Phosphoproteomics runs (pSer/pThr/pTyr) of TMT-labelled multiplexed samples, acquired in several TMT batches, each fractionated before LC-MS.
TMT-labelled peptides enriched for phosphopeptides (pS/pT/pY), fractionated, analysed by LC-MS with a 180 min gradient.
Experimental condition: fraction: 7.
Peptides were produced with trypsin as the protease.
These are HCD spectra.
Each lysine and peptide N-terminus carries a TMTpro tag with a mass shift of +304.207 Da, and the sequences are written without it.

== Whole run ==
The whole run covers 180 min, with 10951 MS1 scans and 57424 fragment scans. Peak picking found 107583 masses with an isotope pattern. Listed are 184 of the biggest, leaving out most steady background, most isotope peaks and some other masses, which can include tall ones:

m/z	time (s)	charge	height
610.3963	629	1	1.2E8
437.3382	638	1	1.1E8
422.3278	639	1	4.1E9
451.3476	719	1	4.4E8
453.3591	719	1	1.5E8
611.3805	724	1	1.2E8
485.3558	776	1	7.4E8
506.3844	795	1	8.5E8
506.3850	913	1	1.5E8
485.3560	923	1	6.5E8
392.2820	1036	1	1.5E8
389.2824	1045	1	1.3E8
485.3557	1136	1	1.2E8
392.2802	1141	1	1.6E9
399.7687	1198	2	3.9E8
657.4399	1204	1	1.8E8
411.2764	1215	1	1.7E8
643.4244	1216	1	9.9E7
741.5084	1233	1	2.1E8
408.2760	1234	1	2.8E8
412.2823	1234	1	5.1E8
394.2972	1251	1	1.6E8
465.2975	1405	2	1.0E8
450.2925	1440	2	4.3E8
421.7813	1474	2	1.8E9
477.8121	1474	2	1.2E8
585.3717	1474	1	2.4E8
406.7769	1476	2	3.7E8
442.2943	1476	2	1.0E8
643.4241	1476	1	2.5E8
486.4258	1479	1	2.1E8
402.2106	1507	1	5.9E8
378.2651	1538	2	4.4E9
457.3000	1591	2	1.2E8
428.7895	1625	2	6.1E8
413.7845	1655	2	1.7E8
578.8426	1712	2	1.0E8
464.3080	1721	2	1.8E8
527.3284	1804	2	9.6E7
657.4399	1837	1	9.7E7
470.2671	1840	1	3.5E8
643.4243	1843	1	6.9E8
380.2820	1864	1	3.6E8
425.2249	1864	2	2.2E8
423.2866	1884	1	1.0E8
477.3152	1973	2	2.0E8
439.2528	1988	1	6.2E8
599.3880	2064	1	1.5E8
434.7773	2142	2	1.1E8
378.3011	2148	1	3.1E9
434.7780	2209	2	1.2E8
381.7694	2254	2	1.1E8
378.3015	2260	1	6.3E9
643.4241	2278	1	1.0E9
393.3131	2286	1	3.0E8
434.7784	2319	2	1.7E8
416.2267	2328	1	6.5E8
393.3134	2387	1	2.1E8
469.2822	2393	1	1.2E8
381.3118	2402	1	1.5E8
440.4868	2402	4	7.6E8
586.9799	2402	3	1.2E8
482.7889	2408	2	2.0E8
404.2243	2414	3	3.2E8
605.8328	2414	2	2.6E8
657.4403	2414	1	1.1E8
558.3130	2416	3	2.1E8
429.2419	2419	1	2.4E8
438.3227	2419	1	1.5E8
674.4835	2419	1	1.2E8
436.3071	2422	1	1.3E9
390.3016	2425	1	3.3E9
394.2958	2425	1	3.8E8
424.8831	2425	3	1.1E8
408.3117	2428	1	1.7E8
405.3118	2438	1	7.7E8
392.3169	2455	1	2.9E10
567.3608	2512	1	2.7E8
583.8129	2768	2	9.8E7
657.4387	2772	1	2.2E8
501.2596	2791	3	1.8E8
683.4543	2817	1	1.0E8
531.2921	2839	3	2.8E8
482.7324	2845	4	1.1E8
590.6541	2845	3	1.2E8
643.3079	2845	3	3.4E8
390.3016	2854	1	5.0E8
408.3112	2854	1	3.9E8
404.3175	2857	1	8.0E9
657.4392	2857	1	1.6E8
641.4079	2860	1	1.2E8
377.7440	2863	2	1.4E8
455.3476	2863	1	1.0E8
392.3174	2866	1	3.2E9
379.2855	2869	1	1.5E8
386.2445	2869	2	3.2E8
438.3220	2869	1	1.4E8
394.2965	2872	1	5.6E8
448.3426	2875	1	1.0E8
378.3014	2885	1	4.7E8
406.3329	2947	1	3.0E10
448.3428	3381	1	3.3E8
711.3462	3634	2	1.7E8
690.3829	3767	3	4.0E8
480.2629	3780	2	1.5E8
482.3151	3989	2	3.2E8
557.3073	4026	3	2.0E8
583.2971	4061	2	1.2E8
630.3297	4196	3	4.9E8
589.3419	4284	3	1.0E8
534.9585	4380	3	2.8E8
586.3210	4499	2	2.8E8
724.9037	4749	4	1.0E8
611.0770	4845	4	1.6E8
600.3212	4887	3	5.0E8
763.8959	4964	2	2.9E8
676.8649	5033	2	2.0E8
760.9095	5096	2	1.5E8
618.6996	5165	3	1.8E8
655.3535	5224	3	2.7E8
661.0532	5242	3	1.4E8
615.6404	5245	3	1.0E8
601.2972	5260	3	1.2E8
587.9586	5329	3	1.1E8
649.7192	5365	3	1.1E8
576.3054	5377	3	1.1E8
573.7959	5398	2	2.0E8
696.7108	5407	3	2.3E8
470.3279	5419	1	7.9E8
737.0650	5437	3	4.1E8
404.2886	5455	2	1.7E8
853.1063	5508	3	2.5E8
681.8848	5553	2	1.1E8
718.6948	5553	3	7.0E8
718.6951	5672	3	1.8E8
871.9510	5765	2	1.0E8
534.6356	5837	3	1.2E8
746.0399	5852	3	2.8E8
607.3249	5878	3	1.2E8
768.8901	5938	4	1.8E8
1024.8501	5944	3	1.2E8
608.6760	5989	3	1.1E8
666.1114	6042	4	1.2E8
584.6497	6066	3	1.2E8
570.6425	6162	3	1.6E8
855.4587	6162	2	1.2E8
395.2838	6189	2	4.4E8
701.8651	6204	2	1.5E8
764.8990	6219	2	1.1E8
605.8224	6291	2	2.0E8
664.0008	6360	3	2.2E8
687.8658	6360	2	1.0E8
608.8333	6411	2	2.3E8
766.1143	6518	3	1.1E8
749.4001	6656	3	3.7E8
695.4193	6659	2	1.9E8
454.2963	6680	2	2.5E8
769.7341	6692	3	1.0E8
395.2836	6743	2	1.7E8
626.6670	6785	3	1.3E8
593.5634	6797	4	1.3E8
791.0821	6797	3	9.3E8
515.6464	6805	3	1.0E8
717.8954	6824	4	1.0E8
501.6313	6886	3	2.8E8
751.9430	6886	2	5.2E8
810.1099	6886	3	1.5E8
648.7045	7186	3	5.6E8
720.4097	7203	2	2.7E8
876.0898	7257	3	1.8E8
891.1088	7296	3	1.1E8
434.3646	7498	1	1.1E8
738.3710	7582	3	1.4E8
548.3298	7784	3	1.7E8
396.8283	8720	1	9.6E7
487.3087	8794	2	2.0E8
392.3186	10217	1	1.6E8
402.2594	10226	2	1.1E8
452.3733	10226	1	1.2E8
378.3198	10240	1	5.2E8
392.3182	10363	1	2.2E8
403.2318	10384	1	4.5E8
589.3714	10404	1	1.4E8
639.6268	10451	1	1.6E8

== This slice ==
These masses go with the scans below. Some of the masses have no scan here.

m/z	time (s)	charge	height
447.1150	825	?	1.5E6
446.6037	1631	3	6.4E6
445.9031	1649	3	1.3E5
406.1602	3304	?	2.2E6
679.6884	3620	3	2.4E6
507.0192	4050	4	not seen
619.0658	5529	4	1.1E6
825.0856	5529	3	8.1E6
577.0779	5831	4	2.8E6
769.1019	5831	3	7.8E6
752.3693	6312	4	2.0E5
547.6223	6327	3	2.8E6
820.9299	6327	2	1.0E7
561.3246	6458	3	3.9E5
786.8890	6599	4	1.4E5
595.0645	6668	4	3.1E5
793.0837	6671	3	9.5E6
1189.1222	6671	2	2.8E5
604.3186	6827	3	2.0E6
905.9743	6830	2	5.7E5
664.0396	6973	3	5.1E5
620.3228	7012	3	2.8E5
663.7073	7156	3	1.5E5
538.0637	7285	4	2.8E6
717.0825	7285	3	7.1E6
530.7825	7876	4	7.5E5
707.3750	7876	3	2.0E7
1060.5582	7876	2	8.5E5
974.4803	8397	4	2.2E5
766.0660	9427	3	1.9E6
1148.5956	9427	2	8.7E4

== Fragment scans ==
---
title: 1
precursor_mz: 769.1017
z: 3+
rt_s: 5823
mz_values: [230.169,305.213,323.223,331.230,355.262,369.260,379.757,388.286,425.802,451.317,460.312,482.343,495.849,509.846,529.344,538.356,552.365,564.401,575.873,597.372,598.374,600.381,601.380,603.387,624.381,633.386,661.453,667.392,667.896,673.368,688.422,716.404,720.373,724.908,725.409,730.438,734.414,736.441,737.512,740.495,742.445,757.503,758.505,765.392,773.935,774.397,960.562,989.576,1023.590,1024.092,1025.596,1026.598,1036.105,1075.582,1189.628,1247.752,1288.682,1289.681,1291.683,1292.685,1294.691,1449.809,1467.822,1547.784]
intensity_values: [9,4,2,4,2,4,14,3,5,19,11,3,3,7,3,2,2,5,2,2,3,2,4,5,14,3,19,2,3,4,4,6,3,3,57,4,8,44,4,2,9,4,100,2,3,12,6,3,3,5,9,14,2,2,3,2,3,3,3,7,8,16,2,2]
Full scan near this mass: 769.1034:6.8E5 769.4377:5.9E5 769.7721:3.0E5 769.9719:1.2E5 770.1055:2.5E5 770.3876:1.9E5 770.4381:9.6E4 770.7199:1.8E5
Best candidate: KLS(+79.97)VGGDSDPPLK
Confidence: confident, 99%
Close rivals: nothing close
Interpreted peaks: 451.317 y1, 564.401 y2, 661.453 y3, 331.230 y3^2, 758.505 y4, 379.757 y4^2, 960.562 y6, 1075.582 y7, 1189.628 y9, 737.512 b1, 369.260 b1^2, 425.802 b2^2, 673.368 b7^2, 1547.784 b9, 774.397 b9^2, 740.495 y4-H2O, 460.312 b3-H3PO4^2, 509.846 b4-H3PO4^2, 538.356 b5-H3PO4^2, 1247.752 b7-H3PO4, 624.381 b7-H3PO4^2, 667.896 b8-H3PO4^2, 1449.809 b9-H3PO4, 725.409 b9-H3PO4^2, 765.392 b9-H2O^2, 773.935 b10-H3PO4^2, 736.441 parent-H3PO4^3, 305.213 cleaved tag

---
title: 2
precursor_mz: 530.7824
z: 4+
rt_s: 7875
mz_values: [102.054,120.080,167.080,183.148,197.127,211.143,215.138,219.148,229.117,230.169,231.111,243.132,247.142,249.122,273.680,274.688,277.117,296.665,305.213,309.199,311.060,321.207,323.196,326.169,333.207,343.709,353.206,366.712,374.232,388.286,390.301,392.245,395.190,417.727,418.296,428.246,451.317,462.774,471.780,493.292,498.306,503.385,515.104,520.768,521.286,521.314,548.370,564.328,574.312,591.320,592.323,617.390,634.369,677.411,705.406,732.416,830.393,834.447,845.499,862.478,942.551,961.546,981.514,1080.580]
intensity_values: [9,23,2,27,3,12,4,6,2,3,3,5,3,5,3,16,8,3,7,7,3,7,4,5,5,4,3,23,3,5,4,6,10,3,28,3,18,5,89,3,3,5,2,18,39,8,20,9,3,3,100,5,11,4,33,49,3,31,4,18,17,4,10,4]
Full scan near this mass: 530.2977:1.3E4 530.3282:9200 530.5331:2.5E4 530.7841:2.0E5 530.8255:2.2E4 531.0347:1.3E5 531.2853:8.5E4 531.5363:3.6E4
Best candidate: SEALEFVPIDS(+79.97)PK
Confidence: confident, 99%
Close rivals: nothing close
Interpreted peaks: 451.317 y1, 548.370 y2, 274.688 y2^2, 830.393 y4, 520.768 y6^2, 392.245 b1, 521.286 b2, 592.323 b3, 705.406 b4, 834.447 b5, 981.514 b6, 1080.580 b7, 617.390 y3-H3PO4, 309.199 y3-H3PO4^2, 732.416 y4-H3PO4, 366.712 y4-H3PO4^2, 845.499 y5-H3PO4, 942.551 y6-H3PO4, 471.780 y6-H3PO4^2, 521.314 y7-H3PO4^2, 574.312 b3-H2O, 493.292 a2, 564.328 a3, 677.411 a4, 183.148 internal PI-CO, 197.127 internal VP, 211.143 internal PI, 215.138 internal LE-CO, 219.148 internal FV-CO, 229.117 internal ID, 243.132 internal LE, 247.142 internal FV, 249.122 internal EF-CO, 277.117 internal EF, 326.169 internal PID, 102.054 Imm-E, 120.080 Imm-F, 305.213 cleaved tag

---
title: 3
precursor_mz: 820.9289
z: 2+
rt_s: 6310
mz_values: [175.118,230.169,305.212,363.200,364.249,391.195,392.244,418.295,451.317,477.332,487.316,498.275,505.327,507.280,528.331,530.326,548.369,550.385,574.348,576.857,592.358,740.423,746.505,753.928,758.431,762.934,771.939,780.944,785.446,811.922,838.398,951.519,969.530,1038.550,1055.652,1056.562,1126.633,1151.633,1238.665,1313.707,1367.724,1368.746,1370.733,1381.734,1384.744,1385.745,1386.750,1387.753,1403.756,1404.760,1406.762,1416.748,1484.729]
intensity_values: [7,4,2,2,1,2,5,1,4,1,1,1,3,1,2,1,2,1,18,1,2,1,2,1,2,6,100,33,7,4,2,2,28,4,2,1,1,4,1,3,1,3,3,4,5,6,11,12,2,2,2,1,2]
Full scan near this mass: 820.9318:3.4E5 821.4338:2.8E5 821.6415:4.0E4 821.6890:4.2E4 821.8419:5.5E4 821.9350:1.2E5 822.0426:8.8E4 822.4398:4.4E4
Best candidate: SIS(+79.97)PSPSAILER
Confidence: probable, 95%
Close rivals: nothing close
Interpreted peaks: 175.118 y1, 530.326 y4, 785.446 y7, 969.530 y9, 392.244 b1, 505.327 b2, 951.519 y9-H2O, 1038.550 y10-H3PO4, 1151.633 y11-H3PO4, 487.316 b2-H2O, 574.348 b3-H3PO4, 758.431 b5-H3PO4, 838.398 b5-H2O, 1126.633 b9-H3PO4, 364.249 a1, 477.332 a2, 771.939 parent-H3PO4^2, 811.922 parent-H2O^2, 305.212 cleaved tag

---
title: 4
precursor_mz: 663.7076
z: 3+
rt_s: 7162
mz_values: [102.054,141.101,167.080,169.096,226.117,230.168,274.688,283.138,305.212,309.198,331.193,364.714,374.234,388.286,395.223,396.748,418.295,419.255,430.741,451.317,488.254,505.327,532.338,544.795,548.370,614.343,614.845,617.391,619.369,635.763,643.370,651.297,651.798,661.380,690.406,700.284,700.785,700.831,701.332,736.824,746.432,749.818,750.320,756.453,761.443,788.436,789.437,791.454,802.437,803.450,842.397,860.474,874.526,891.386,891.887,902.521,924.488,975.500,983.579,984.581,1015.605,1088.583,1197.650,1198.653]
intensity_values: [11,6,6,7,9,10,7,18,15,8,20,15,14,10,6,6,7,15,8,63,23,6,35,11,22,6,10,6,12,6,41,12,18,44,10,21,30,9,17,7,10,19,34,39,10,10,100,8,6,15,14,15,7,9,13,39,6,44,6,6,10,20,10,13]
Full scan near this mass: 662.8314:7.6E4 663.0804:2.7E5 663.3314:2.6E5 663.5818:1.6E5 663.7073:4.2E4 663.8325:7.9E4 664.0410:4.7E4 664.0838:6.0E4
Best candidate: NLEQILNGGES(-18.01)PK
Confidence: probable, 90%
Close rivals: nothing close
Interpreted peaks: 451.317 y1, 548.370 y2, 274.688 y2^2, 617.391 y3, 309.198 y3^2, 746.432 y4, 803.450 y5, 860.474 y6, 430.741 y6^2, 419.255 b1, 532.338 b2, 661.380 b3, 789.437 b4, 902.521 b5, 1015.605 b6, 364.714 y4-H2O^2, 643.370 b3-H2O, 761.443 a4, 874.526 a5, 167.080 internal S(-18.01)P, 102.054 Imm-E, 305.212 cleaved tag

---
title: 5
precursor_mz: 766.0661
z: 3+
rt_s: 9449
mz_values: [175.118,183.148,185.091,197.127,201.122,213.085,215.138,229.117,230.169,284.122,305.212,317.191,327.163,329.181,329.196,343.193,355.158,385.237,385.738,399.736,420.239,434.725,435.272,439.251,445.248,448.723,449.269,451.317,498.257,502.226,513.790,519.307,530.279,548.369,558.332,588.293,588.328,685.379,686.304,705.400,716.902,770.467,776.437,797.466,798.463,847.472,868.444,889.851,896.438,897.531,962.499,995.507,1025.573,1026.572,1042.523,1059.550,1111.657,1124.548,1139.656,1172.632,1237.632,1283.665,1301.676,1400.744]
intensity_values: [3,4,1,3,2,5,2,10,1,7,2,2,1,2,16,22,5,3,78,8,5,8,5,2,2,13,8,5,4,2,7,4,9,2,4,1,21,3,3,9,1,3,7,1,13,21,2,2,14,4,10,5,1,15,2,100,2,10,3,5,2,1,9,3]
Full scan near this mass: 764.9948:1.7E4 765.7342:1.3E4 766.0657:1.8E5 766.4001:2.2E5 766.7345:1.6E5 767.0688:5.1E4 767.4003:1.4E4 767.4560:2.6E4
Best candidate: DVS(+79.97)PIVEIPDAAFIQAAR
Confidence: confident, 99%
Close rivals: nothing close
Interpreted peaks: 175.118 y1, 317.191 y3, 445.248 y4, 558.332 y5, 705.400 y6, 776.437 y7, 847.472 y8, 962.499 y9, 1059.550 y10, 530.279 y10^2, 1172.632 y11, 1301.676 y12, 1400.744 y13, 420.239 b1, 519.307 b2, 686.304 b3, 896.438 b5, 995.507 b6, 1124.548 b7, 1237.632 b8, 1042.523 y10-NH3, 1283.665 y12-H2O, 588.328 b3-H3PO4, 685.379 b4-H3PO4, 798.463 b5-H3PO4, 897.531 b6-H3PO4, 1026.572 b7-H3PO4, 1139.656 b8-H3PO4, 868.444 a5, 185.091 internal PD-CO, 201.122 internal VE-CO, 213.085 internal PD, 229.117 internal VE, 284.122 internal PDA, 355.158 internal PDAA, 439.251 internal PIVE, 502.226 internal PDAAF, 305.212 cleaved tag

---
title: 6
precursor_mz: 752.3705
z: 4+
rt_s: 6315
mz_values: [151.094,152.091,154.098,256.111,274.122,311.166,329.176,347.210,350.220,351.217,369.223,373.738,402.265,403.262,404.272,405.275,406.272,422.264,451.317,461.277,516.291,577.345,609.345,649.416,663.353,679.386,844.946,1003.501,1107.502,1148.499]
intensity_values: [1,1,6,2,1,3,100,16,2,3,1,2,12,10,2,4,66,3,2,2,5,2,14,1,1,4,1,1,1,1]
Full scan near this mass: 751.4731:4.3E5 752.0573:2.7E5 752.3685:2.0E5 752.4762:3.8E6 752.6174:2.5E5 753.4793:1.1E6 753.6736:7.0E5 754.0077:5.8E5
Best candidate: EEVDSENIPHGLLSNLGHPQS(+79.97)PPR
Confidence: possible, 50%
Close rivals: TVSTS(+79.97)SQPEENVDRANDMLPK - unlikely, 5%
More than one sequence is compatible with the scan.
Interpreted peaks (top candidate): 369.223 y3, 1107.502 b7, 663.353 y6-H3PO4, 844.946 y16-H3PO4^2

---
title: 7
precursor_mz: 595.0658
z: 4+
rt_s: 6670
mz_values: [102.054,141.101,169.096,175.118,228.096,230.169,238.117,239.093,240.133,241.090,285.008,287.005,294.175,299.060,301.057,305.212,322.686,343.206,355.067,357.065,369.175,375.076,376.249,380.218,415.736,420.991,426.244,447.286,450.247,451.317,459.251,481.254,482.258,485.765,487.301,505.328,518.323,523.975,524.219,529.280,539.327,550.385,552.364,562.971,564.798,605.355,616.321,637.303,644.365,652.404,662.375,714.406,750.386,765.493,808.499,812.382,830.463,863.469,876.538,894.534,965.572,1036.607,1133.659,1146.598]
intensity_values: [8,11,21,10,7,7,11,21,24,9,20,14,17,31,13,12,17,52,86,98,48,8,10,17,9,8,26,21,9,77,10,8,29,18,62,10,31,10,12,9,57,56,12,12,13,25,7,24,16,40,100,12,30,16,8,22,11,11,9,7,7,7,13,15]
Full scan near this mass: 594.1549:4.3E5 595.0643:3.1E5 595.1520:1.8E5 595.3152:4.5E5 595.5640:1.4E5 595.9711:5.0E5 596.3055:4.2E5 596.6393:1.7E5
Best candidate: AAASGPASASAPAAEILLT(+79.97)PAR
Confidence: confident, 99%
Close rivals: nothing close
Interpreted peaks: 175.118 y1, 343.206 y3, 524.219 y4, 637.303 y5, 750.386 y6, 863.469 y7, 616.321 y11^2, 376.249 b1, 447.286 b2, 518.323 b3, 605.355 b4, 662.375 b5, 830.463 b7, 1146.598 b11, 426.244 y4-H3PO4, 539.327 y5-H3PO4, 652.404 y6-H3PO4, 765.493 y7-H3PO4, 894.534 y8-H3PO4, 965.572 y9-H3PO4, 1036.607 y10-H3PO4, 1133.659 y11-H3PO4, 644.365 b5-H2O, 240.133 internal APA, 369.175 internal PAAE, 482.258 internal PAAEI, 102.054 Imm-E, 305.212 cleaved tag

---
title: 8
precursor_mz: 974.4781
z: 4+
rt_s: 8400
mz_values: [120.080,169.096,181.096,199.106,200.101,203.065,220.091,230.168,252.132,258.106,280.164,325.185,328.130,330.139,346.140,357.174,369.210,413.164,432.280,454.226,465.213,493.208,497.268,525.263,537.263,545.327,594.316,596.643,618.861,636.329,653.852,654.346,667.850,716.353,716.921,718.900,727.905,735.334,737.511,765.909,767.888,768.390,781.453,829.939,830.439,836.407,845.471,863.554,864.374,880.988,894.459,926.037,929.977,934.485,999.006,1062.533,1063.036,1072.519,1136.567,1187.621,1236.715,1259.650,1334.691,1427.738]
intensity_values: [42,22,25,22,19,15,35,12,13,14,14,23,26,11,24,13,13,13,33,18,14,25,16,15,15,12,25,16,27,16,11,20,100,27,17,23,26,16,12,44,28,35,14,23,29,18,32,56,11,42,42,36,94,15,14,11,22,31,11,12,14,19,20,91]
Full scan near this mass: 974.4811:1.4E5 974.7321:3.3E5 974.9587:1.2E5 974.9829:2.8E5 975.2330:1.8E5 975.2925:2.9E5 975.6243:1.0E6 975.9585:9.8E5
Best candidate: DFKLSDAS(+79.97)PAEDEQFVPAPLNVAETSSSVR
Confidence: unlikely, 35%
Close rivals: DFKLS(+79.97)DASPAEDEQFVPAPLNVAETSSSVR - unlikely, 20%
Same sequence; the site is what is uncertain.
Interpreted peaks (top candidate): 636.329 y6, 836.407 y8, 525.263 y10^2, 1259.650 y12, 1427.738 y14, 727.905 b8-H3PO4^2, 767.888 b8-H2O^2, 768.390 b8-NH3^2, 1062.533 b14-H3PO4^2, 120.080 Imm-F, 1063.036 b14-H3PO4^2+i

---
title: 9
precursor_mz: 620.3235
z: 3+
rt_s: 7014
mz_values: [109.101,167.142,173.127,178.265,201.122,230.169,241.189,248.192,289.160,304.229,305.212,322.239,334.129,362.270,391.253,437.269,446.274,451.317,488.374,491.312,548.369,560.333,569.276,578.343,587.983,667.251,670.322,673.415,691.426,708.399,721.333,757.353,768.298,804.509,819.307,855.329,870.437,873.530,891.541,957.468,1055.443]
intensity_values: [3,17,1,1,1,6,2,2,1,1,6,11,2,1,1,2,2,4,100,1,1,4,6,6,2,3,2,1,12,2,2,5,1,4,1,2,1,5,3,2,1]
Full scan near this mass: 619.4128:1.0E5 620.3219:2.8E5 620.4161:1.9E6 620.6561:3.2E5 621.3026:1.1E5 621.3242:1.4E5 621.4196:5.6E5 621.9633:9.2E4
Best candidate: SVSLLSLSTPNS(+79.97)NR
Confidence: confident, 98%
Close rivals: nothing close
Interpreted peaks: 289.160 y2, 667.251 y5, 334.129 y5^2, 768.298 y6, 855.329 y7, 1055.443 y9, 491.312 b2, 578.343 b3, 691.426 b4, 804.509 b5, 891.541 b6, 569.276 y5-H3PO4, 670.322 y6-H3PO4, 757.353 y7-H3PO4, 870.437 y8-H3PO4, 957.468 y9-H3PO4, 560.333 b3-H2O, 673.415 b4-H2O, 873.530 b6-H2O, 305.212 cleaved tag

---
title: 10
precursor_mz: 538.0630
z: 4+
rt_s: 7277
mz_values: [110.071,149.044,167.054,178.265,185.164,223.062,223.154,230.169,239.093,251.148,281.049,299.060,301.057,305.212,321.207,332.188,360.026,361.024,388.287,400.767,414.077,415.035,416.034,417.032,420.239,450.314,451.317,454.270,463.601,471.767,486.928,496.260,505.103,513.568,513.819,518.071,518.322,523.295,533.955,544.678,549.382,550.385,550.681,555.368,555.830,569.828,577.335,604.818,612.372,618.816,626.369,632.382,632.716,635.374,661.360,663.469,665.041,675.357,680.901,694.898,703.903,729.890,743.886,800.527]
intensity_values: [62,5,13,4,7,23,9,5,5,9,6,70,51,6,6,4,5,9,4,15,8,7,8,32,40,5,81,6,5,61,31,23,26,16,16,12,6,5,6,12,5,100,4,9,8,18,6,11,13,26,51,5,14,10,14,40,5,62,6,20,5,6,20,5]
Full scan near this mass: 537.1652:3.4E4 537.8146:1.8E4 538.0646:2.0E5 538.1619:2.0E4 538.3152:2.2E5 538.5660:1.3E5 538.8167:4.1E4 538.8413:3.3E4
Best candidate: DSRPLS(+79.97)PVLHLVK
Confidence: probable, 90%
Close rivals: nothing close
Interpreted peaks: 451.317 y1, 550.385 y2, 663.469 y3, 800.527 y4, 400.767 y4^2, 555.368 y7^2, 577.335 y12^3, 420.239 b1, 332.188 b3^2, 618.816 b8^2, 675.357 b9^2, 743.886 b10^2, 496.260 b10^3, 533.955 b11^3, 471.767 b6-H3PO4^2, 569.828 b8-H3PO4^2, 626.369 b9-H3PO4^2, 694.898 b10-H3PO4^2, 635.374 a3, 513.568 parent-H3PO4^4, 223.154 internal LH-CO, 251.148 internal LH, 110.071 Imm-H, 305.212 cleaved tag, 513.819 parent-H3PO4^4+i

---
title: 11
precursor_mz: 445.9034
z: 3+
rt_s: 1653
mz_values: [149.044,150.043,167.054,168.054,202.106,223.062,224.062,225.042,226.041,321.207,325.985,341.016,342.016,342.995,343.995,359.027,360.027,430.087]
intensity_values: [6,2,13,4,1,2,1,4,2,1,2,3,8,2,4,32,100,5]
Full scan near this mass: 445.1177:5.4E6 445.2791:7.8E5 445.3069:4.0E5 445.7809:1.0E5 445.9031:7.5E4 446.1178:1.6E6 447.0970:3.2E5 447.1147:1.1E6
Best candidate: TM(+15.99)ADLHTAR
Confidence: possible, 60%
Close rivals: nothing close
Interpreted peaks: no assignments

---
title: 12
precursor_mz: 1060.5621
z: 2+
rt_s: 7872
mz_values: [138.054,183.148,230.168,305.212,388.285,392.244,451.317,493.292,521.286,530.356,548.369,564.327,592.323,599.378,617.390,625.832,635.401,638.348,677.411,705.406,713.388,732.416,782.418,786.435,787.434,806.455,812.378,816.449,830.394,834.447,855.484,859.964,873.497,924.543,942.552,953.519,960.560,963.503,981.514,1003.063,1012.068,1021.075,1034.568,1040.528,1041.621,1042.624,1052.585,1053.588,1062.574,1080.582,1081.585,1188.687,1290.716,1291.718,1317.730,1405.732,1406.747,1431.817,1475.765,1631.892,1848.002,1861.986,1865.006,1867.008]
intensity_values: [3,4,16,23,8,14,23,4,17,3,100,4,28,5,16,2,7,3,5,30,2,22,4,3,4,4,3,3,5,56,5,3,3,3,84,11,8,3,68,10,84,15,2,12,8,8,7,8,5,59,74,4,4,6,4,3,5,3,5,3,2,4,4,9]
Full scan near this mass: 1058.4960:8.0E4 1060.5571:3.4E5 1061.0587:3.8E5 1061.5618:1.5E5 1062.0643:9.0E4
Same neutral mass as scan 2, in a different charge state and at about the same time. Recurring here: that scan's b3, b4, b5, b6, b7, y1, y2 and y4.
Best candidate: SEALEFVPIDS(+79.97)PK
Confidence: probable, 90%
Close rivals: nothing close
Interpreted peaks: 451.317 y1, 548.369 y2, 830.394 y4, 1040.528 y6, 392.244 b1, 521.286 b2, 592.323 b3, 705.406 b4, 834.447 b5, 981.514 b6, 1080.582 b7, 1290.716 b9, 1405.732 b10, 530.356 y2-H2O, 617.390 y3-H3PO4, 732.416 y4-H3PO4, 812.378 y4-H2O, 942.552 y6-H3PO4, 1041.621 y7-H3PO4, 1188.687 y8-H3PO4, 1317.730 y9-H3PO4, 963.503 b6-H2O, 1062.574 b7-H2O, 493.292 a2, 564.327 a3, 677.411 a4, 806.455 a5, 953.519 a6, 1052.585 a7, 305.212 cleaved tag, 1042.624 y7-H3PO4+i, 1053.588 a7+i, 1081.585 b7+i, 1291.718 b9+i, 1406.747 b10+i

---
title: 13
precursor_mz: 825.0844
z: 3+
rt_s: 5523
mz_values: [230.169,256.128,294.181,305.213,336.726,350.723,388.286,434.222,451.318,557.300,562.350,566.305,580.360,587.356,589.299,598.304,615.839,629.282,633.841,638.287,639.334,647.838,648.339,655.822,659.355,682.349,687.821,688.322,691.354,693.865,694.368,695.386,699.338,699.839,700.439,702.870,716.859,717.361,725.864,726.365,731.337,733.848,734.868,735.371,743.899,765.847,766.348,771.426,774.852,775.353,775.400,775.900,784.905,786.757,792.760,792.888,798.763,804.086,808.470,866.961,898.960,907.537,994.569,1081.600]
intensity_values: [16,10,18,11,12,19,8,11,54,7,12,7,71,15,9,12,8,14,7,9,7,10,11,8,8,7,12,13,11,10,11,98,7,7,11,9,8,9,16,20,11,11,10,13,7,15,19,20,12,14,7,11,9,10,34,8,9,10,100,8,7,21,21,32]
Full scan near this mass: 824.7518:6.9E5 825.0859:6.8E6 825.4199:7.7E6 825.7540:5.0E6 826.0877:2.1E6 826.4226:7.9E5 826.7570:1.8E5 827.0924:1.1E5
Best candidate: RGS(+79.97)ISSM(+15.99)SSVSSVLDEK
Confidence: probable, 95%
Close rivals: nothing close
Interpreted peaks: 451.318 y1, 580.360 y2, 695.386 y3, 808.470 y4, 907.537 y5, 994.569 y6, 1081.600 y7, 562.350 y2-H2O, 587.356 b3-H3PO4, 294.181 b3-H3PO4^2, 700.439 b4-H3PO4, 350.723 b4-H3PO4^2, 434.222 b5-H2O^2, 598.304 b9-H3PO4^2, 638.287 b9-H2O^2, 647.838 b10-H3PO4^2, 687.821 b10-H2O^2, 691.354 b11-H3PO4^2, 731.337 b11-H2O^2, 734.868 b12-H3PO4^2, 774.852 b12-H2O^2, 305.213 cleaved tag, 648.339 b10-H3PO4^2+i, 688.322 b10-H2O^2+i, 735.371 b12-H3PO4^2+i, 775.353 b12-H2O^2+i

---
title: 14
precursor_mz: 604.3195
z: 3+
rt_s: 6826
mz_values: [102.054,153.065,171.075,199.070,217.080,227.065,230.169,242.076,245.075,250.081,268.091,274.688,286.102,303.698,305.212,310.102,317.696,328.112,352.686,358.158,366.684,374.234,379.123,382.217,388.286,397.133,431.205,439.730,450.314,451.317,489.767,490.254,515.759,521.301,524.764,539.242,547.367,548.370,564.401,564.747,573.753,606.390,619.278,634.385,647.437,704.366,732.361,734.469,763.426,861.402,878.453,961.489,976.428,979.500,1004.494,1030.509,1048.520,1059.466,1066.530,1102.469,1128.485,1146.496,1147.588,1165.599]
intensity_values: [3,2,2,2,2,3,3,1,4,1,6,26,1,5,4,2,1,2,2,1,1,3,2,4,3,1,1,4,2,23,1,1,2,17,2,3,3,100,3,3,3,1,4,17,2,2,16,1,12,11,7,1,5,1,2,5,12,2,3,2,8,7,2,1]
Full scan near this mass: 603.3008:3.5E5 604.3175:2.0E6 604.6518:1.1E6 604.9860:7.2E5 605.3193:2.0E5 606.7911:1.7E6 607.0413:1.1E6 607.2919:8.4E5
Best candidate: S(+79.97)FLEDTSVPK
Confidence: confident, 99%
Close rivals: nothing close
Interpreted peaks: 451.317 y1, 548.370 y2, 274.688 y2^2, 647.437 y3, 734.469 y4, 619.278 b2, 732.361 b3, 861.402 b4, 976.428 b5, 521.301 b2-H3PO4, 634.385 b3-H3PO4, 763.426 b4-H3PO4, 878.453 b5-H3PO4, 979.500 b6-H3PO4, 1059.466 b6-H2O, 1066.530 b7-H3PO4, 1146.496 b7-H2O, 1165.599 b8-H3PO4, 704.366 a3, 199.070 internal DT-H2O, 217.080 internal DT, 227.065 internal ED-H2O, 245.075 internal ED, 358.158 internal LED, 102.054 Imm-E, 305.212 cleaved tag

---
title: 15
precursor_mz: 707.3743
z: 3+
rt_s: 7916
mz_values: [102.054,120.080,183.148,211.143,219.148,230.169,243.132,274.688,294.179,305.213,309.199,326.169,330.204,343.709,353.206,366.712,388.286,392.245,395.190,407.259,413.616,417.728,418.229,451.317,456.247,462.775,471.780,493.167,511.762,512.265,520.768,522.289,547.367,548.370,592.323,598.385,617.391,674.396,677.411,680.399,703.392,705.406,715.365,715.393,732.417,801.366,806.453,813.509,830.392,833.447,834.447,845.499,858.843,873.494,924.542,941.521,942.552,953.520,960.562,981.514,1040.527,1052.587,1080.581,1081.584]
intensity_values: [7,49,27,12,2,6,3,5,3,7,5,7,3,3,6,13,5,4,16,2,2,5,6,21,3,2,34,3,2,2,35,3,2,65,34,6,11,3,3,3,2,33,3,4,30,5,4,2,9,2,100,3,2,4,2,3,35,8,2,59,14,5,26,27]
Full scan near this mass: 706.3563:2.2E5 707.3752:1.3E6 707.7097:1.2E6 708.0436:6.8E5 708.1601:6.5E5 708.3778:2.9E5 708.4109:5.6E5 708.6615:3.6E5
Same neutral mass as scan 2, in a different charge state. Recurring here: that scan's b5, b6, b7, y1, y2, y2^2, y4 and y6^2.
Best candidate: SEALEFVPIDS(+79.97)PK
Confidence: confident, 99%
Close rivals: nothing close
Interpreted peaks: 451.317 y1, 548.370 y2, 274.688 y2^2, 715.365 y3, 830.392 y4, 1040.527 y6, 520.768 y6^2, 392.245 b1, 592.323 b3, 705.406 b4, 834.447 b5, 981.514 b6, 1080.581 b7, 617.391 y3-H3PO4, 309.199 y3-H3PO4^2, 732.417 y4-H3PO4, 366.712 y4-H3PO4^2, 845.499 y5-H3PO4, 942.552 y6-H3PO4, 471.780 y6-H3PO4^2, 511.762 y6-H2O^2, 677.411 a4, 806.453 a5, 953.520 a6, 1052.587 a7, 183.148 internal PI-CO, 211.143 internal PI, 243.132 internal LE, 326.169 internal PID, 493.167 internal PIDS(+79.97), 102.054 Imm-E, 120.080 Imm-F, 305.213 cleaved tag, 512.265 y6-H2O^2+i, 1081.584 b7+i

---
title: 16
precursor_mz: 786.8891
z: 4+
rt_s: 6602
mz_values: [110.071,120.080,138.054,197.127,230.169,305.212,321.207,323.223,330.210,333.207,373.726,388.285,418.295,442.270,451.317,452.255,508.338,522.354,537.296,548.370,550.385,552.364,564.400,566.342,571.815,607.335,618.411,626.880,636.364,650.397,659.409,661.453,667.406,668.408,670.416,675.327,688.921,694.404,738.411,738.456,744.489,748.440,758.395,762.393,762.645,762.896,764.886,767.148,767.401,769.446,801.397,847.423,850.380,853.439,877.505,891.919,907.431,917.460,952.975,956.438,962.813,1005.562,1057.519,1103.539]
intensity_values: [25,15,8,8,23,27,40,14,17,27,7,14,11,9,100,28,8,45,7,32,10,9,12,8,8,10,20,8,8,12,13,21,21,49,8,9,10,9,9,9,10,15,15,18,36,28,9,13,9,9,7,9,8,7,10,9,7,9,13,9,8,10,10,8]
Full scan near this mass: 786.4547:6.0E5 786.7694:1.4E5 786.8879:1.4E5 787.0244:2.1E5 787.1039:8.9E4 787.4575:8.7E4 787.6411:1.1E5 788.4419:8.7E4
Best candidate: YS(+79.97)VLQQHAEADGVEALDSTSHAK
Confidence: probable, 95%
Close rivals: nothing close
Interpreted peaks: 451.317 y1, 522.354 y2, 659.409 y3, 330.210 y3^2, 373.726 y4^2, 917.460 y15^2, 952.975 y16^2, 847.423 b4, 1103.539 b6, 891.919 b13^2, 956.438 b14^2, 537.296 b2-H3PO4, 636.364 b3-H3PO4, 877.505 b5-H3PO4, 1005.562 b6-H3PO4, 571.815 b7-H3PO4^2, 607.335 b8-H3PO4^2, 764.886 b11-H3PO4^2, 762.393 parent-H3PO4^4, 110.071 Imm-H, 305.212 cleaved tag, 762.645 parent-H3PO4^4+i, 762.896 parent-H3PO4^4+2i

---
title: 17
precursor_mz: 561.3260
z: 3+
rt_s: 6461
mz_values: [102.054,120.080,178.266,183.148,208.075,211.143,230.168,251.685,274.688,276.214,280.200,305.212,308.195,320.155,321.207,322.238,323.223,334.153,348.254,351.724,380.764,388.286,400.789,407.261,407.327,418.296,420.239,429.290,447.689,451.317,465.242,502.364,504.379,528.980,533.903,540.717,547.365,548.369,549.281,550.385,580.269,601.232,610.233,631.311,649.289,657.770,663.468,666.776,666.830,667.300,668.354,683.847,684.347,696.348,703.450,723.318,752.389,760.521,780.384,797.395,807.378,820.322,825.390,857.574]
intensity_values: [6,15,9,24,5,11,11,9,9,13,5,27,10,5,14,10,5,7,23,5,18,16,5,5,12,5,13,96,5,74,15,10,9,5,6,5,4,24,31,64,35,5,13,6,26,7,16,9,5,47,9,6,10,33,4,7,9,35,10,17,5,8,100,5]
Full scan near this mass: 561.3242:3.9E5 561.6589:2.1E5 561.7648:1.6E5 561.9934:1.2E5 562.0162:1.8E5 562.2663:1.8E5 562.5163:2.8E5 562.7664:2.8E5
Best candidate: DEFEPPIVK
Confidence: confident, 99%
Close rivals: nothing close
Interpreted peaks: 451.317 y1, 550.385 y2, 663.468 y3, 760.521 y4, 380.764 y4^2, 857.574 y5, 429.290 y5^2, 420.239 b1, 549.281 b2, 696.348 b3, 825.390 b4, 807.378 b4-H2O, 668.354 a3, 797.395 a4, 183.148 internal PI-CO, 211.143 internal PI, 308.195 internal PPI, 407.261 internal PPIV, 102.054 Imm-E, 120.080 Imm-F, 305.212 cleaved tag

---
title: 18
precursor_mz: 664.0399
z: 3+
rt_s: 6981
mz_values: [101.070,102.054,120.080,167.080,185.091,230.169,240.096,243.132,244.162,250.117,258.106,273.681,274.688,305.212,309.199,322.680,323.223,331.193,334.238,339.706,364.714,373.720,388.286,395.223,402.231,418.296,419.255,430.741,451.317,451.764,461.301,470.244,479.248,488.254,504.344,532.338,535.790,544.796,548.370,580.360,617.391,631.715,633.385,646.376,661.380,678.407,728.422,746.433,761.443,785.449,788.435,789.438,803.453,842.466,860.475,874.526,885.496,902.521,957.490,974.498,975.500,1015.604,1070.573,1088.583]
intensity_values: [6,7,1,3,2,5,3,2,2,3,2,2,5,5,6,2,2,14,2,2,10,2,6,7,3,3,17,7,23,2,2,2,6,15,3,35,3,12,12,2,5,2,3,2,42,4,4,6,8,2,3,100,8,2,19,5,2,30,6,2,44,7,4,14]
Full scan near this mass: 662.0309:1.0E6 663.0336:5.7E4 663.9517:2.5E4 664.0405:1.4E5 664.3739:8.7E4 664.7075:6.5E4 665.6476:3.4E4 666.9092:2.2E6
Against scan 4, the neutral mass is about 1.00 Da heavier. Shared peaks include that scan's b2, b3, b4, b5, b6, y1, y2 and y2^2.
Best candidate: NLEQILN(-17.03)GGESPK
Confidence: likely, 75%
Close rivals: nothing close
Interpreted peaks: 451.317 y1, 548.370 y2, 274.688 y2^2, 975.500 y7, 488.254 y7^2, 1088.583 y8, 544.796 y8^2, 419.255 b1, 532.338 b2, 661.380 b3, 789.438 b4, 902.521 b5, 1015.604 b6, 617.391 y3-H2O, 309.199 y3-H2O^2, 746.433 y4-H2O, 373.720 y4-H2O^2, 803.453 y5-H2O, 402.231 y5-H2O^2, 860.475 y6-H2O, 430.741 y6-H2O^2, 957.490 y7-H2O, 479.248 y7-H2O^2, 1070.573 y8-H2O, 535.790 y8-H2O^2, 885.496 b5-NH3, 504.344 a2, 633.385 a3, 761.443 a4, 874.526 a5, 167.080 internal SP-H2O, 185.091 internal SP, 240.096 internal EQ-H2O, 243.132 internal LE, 258.106 internal EQ, 101.070 Imm-Q, 102.054 Imm-E, 305.212 cleaved tag

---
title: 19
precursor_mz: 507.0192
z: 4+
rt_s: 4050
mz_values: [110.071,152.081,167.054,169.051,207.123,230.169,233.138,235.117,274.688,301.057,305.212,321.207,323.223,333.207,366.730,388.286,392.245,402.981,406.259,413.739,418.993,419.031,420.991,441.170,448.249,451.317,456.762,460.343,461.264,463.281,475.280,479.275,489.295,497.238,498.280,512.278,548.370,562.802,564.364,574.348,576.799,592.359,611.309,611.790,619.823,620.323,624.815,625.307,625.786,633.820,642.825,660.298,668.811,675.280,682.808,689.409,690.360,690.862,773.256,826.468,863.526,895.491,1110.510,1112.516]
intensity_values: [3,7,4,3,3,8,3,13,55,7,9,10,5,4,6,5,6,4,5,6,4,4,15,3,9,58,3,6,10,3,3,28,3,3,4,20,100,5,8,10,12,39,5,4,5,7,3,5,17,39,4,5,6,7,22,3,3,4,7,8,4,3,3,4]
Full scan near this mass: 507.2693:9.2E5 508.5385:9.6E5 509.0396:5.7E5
Best candidate: SSLPHS(+79.97)QENLPK
Confidence: confident, 99%
Close rivals: nothing close
Interpreted peaks: 451.317 y1, 548.370 y2, 274.688 y2^2, 392.245 b1, 479.275 b2, 592.359 b3, 689.409 b4, 826.468 b5, 413.739 b5^2, 497.238 b6^2, 625.786 b8^2, 682.808 b9^2, 461.264 b2-H2O, 574.348 b3-H2O, 895.491 b6-H3PO4, 448.249 b6-H3PO4^2, 512.278 b7-H3PO4^2, 576.799 b8-H3PO4^2, 633.820 b9-H3PO4^2, 690.360 b10-H3PO4^2, 564.364 a3, 207.123 internal PH-CO, 235.117 internal PH, 773.256 internal PHS(+79.97)QEN, 110.071 Imm-H, 305.212 cleaved tag, 690.862 b10-H3PO4^2+i

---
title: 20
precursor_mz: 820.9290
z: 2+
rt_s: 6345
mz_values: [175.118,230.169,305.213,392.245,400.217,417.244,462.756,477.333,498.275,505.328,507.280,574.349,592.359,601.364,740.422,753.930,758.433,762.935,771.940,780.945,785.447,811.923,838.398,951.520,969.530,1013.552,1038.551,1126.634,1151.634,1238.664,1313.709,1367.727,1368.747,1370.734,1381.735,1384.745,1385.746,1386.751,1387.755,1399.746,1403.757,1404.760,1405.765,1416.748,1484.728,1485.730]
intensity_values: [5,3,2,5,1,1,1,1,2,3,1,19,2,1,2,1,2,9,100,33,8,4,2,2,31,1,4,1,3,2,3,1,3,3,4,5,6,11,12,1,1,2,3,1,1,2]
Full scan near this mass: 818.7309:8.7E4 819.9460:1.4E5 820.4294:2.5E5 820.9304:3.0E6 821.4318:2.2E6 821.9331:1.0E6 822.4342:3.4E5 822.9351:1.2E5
The same precursor as scan 3. Shared peaks include that scan's b1, b2, y1, y7 and y9.
Best candidate: SIS(+79.97)PSPSAILER
Confidence: probable, 95%
Close rivals: nothing close
Interpreted peaks: 175.118 y1, 417.244 y3, 601.364 y5, 785.447 y7, 969.530 y9, 392.245 b1, 505.328 b2, 400.217 y3-NH3, 951.520 y9-H2O, 1038.551 y10-H3PO4, 1151.634 y11-H3PO4, 574.349 b3-H3PO4, 758.433 b5-H3PO4, 838.398 b5-H2O, 1013.552 b8-H3PO4, 1126.634 b9-H3PO4, 477.333 a2, 771.940 parent-H3PO4^2, 811.923 parent-H2O^2, 305.213 cleaved tag

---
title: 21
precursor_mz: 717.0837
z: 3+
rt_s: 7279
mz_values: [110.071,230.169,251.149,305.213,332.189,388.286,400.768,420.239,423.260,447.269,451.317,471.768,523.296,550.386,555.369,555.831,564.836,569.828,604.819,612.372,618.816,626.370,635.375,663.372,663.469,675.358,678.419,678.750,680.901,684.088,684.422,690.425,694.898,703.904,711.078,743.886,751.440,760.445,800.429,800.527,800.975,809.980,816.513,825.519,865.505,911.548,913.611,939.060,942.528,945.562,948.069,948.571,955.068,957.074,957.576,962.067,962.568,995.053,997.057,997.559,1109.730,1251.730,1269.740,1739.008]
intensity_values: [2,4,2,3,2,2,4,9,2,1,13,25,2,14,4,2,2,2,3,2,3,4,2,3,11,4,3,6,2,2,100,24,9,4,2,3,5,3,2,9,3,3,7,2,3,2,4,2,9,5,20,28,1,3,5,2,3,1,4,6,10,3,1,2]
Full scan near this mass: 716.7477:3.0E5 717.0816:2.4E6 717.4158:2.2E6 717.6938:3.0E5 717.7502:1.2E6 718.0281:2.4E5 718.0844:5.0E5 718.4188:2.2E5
Same neutral mass as scan 10, at another charge and at about the same time. The peaks in common include scan 10's b9^2, b10^2, y1, y2, y3, y4, y4^2 and y7^2.
Best candidate: DSRPLS(+79.97)PVLHLVK
Confidence: confident, 98%
Close rivals: nothing close
Interpreted peaks: 451.317 y1, 550.386 y2, 663.469 y3, 800.527 y4, 400.768 y4^2, 913.611 y5, 1109.730 y7, 555.369 y7^2, 865.505 y12^2, 420.239 b1, 663.372 b3, 332.189 b3^2, 618.816 b8^2, 675.358 b9^2, 743.886 b10^2, 800.429 b11^2, 816.513 y12-H3PO4^2, 942.528 b6-H3PO4, 471.768 b6-H3PO4^2, 569.828 b8-H3PO4^2, 1251.730 b9-H3PO4, 626.370 b9-H3PO4^2, 694.898 b10-H3PO4^2, 751.440 b11-H3PO4^2, 800.975 b12-H3PO4^2, 635.375 a3, 684.422 parent-H3PO4^3, 711.078 parent-H2O^3, 251.149 internal LH, 447.269 internal PVLH, 110.071 Imm-H, 305.213 cleaved tag

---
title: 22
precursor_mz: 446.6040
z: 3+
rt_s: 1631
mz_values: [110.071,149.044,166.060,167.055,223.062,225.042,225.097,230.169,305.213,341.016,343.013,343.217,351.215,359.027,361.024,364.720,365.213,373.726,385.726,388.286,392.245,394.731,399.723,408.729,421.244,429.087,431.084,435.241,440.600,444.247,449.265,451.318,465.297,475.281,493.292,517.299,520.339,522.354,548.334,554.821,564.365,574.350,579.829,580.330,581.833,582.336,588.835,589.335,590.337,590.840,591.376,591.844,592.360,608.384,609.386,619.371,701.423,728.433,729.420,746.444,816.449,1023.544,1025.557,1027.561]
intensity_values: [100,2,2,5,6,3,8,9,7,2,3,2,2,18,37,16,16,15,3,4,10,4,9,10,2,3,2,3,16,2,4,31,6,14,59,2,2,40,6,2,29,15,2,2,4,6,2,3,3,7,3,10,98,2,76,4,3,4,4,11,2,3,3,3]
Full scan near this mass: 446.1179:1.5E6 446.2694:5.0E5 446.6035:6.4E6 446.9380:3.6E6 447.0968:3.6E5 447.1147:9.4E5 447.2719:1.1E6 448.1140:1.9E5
Best candidate: STVHSAK
Confidence: confident, 99%
Close rivals: nothing close
Interpreted peaks: 451.318 y1, 522.354 y2, 609.386 y3, 746.444 y4, 373.726 y4^2, 392.245 b1, 493.292 b2, 592.360 b3, 729.420 b4, 365.213 b4^2, 816.449 b5, 408.729 b5^2, 444.247 b6^2, 591.376 y3-H2O, 728.433 y4-H2O, 364.720 y4-H2O^2, 475.281 b2-H2O, 574.350 b3-H2O, 399.723 b5-H2O^2, 435.241 b6-H2O^2, 465.297 a2, 564.365 a3, 701.423 a4, 440.600 parent-H2O^3, 225.097 internal HS, 110.071 Imm-H, 305.213 cleaved tag

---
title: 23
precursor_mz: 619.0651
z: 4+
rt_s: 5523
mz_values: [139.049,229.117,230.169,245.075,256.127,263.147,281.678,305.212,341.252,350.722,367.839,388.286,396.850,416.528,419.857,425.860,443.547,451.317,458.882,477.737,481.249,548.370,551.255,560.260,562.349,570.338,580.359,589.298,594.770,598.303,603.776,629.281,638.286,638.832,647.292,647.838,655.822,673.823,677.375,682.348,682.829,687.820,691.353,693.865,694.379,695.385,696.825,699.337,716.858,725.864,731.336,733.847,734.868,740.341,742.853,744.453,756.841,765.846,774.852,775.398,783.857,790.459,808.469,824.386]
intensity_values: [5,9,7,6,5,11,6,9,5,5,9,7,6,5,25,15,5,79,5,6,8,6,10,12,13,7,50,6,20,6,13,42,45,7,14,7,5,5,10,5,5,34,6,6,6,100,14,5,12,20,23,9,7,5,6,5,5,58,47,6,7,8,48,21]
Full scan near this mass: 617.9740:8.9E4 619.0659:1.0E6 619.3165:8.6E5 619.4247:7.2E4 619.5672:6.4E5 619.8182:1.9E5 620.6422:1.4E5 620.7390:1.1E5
Best candidate: RGS(+79.97)ISSM(+15.99)SSVSSVLDEK
Confidence: possible, 40%
Close rivals: RGSIS(+79.97)SM(+15.99)SSVSSVLDEK - unlikely, 30%; RGSISS(+79.97)M(+15.99)SSVSSVLDEK - unlikely, 20%
Same sequence; the site is what is uncertain.
Interpreted peaks (top candidate): 451.317 y1, 580.359 y2, 695.385 y3, 808.469 y4, 560.260 b7^2, 603.776 b8^2, 647.292 b9^2, 696.825 b10^2, 740.341 b11^2, 783.857 b12^2, 562.349 y2-H2O, 281.678 y2-H2O^2, 677.375 y3-H2O, 790.459 y4-H2O, 350.722 b4-H3PO4^2, 477.737 b6-H2O^2, 551.255 b7-H2O^2, 594.770 b8-H2O^2, 598.303 b9-H3PO4^2, 638.286 b9-H2O^2, 647.838 b10-H3PO4^2, 687.820 b10-H2O^2, 691.353 b11-H3PO4^2, 731.336 b11-H2O^2, 734.868 b12-H3PO4^2, 774.852 b12-H2O^2, 824.386 b13-H2O^2, 229.117 internal LD, 245.075 internal DE, 305.212 cleaved tag

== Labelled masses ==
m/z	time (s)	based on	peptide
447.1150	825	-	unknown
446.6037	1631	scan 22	STVHSAK
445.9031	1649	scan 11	TM(+15.99)ADLHTAR (uncertain)
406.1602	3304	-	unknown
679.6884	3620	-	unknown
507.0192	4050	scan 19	SSLPHS(+79.97)QENLPK
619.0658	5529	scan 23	RGS(+79.97)ISSM(+15.99)SSVSSVLDEK (site uncertain)
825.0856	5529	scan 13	RGS(+79.97)ISSM(+15.99)SSVSSVLDEK
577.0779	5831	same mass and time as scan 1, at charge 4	KLS(+79.97)VGGDSDPPLK
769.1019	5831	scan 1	KLS(+79.97)VGGDSDPPLK
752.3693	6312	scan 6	EEVDSENIPHGLLSNLGHPQS(+79.97)PPR (uncertain)
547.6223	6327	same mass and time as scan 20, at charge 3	SIS(+79.97)PSPSAILER
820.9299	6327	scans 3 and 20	SIS(+79.97)PSPSAILER
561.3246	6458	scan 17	DEFEPPIVK
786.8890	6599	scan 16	YS(+79.97)VLQQHAEADGVEALDSTSHAK
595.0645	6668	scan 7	AAASGPASASAPAAEILLT(+79.97)PAR
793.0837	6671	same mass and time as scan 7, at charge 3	AAASGPASASAPAAEILLT(+79.97)PAR
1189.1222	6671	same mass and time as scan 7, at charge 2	AAASGPASASAPAAEILLT(+79.97)PAR
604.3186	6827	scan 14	S(+79.97)FLEDTSVPK
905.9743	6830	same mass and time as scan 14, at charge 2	S(+79.97)FLEDTSVPK
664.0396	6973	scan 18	NLEQILN(-17.03)GGESPK (uncertain)
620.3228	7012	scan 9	SVSLLSLSTPNS(+79.97)NR
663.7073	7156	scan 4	NLEQILNGGES(-18.01)PK
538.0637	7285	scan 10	DSRPLS(+79.97)PVLHLVK
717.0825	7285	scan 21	DSRPLS(+79.97)PVLHLVK
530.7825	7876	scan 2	SEALEFVPIDS(+79.97)PK
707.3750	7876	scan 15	SEALEFVPIDS(+79.97)PK
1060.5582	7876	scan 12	SEALEFVPIDS(+79.97)PK
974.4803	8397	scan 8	DFKLSDAS(+79.97)PAEDEQFVPAPLNVAETSSSVR (only a guess)
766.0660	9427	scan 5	DVS(+79.97)PIVEIPDAAFIQAAR
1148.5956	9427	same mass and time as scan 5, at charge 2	DVS(+79.97)PIVEIPDAAFIQAAR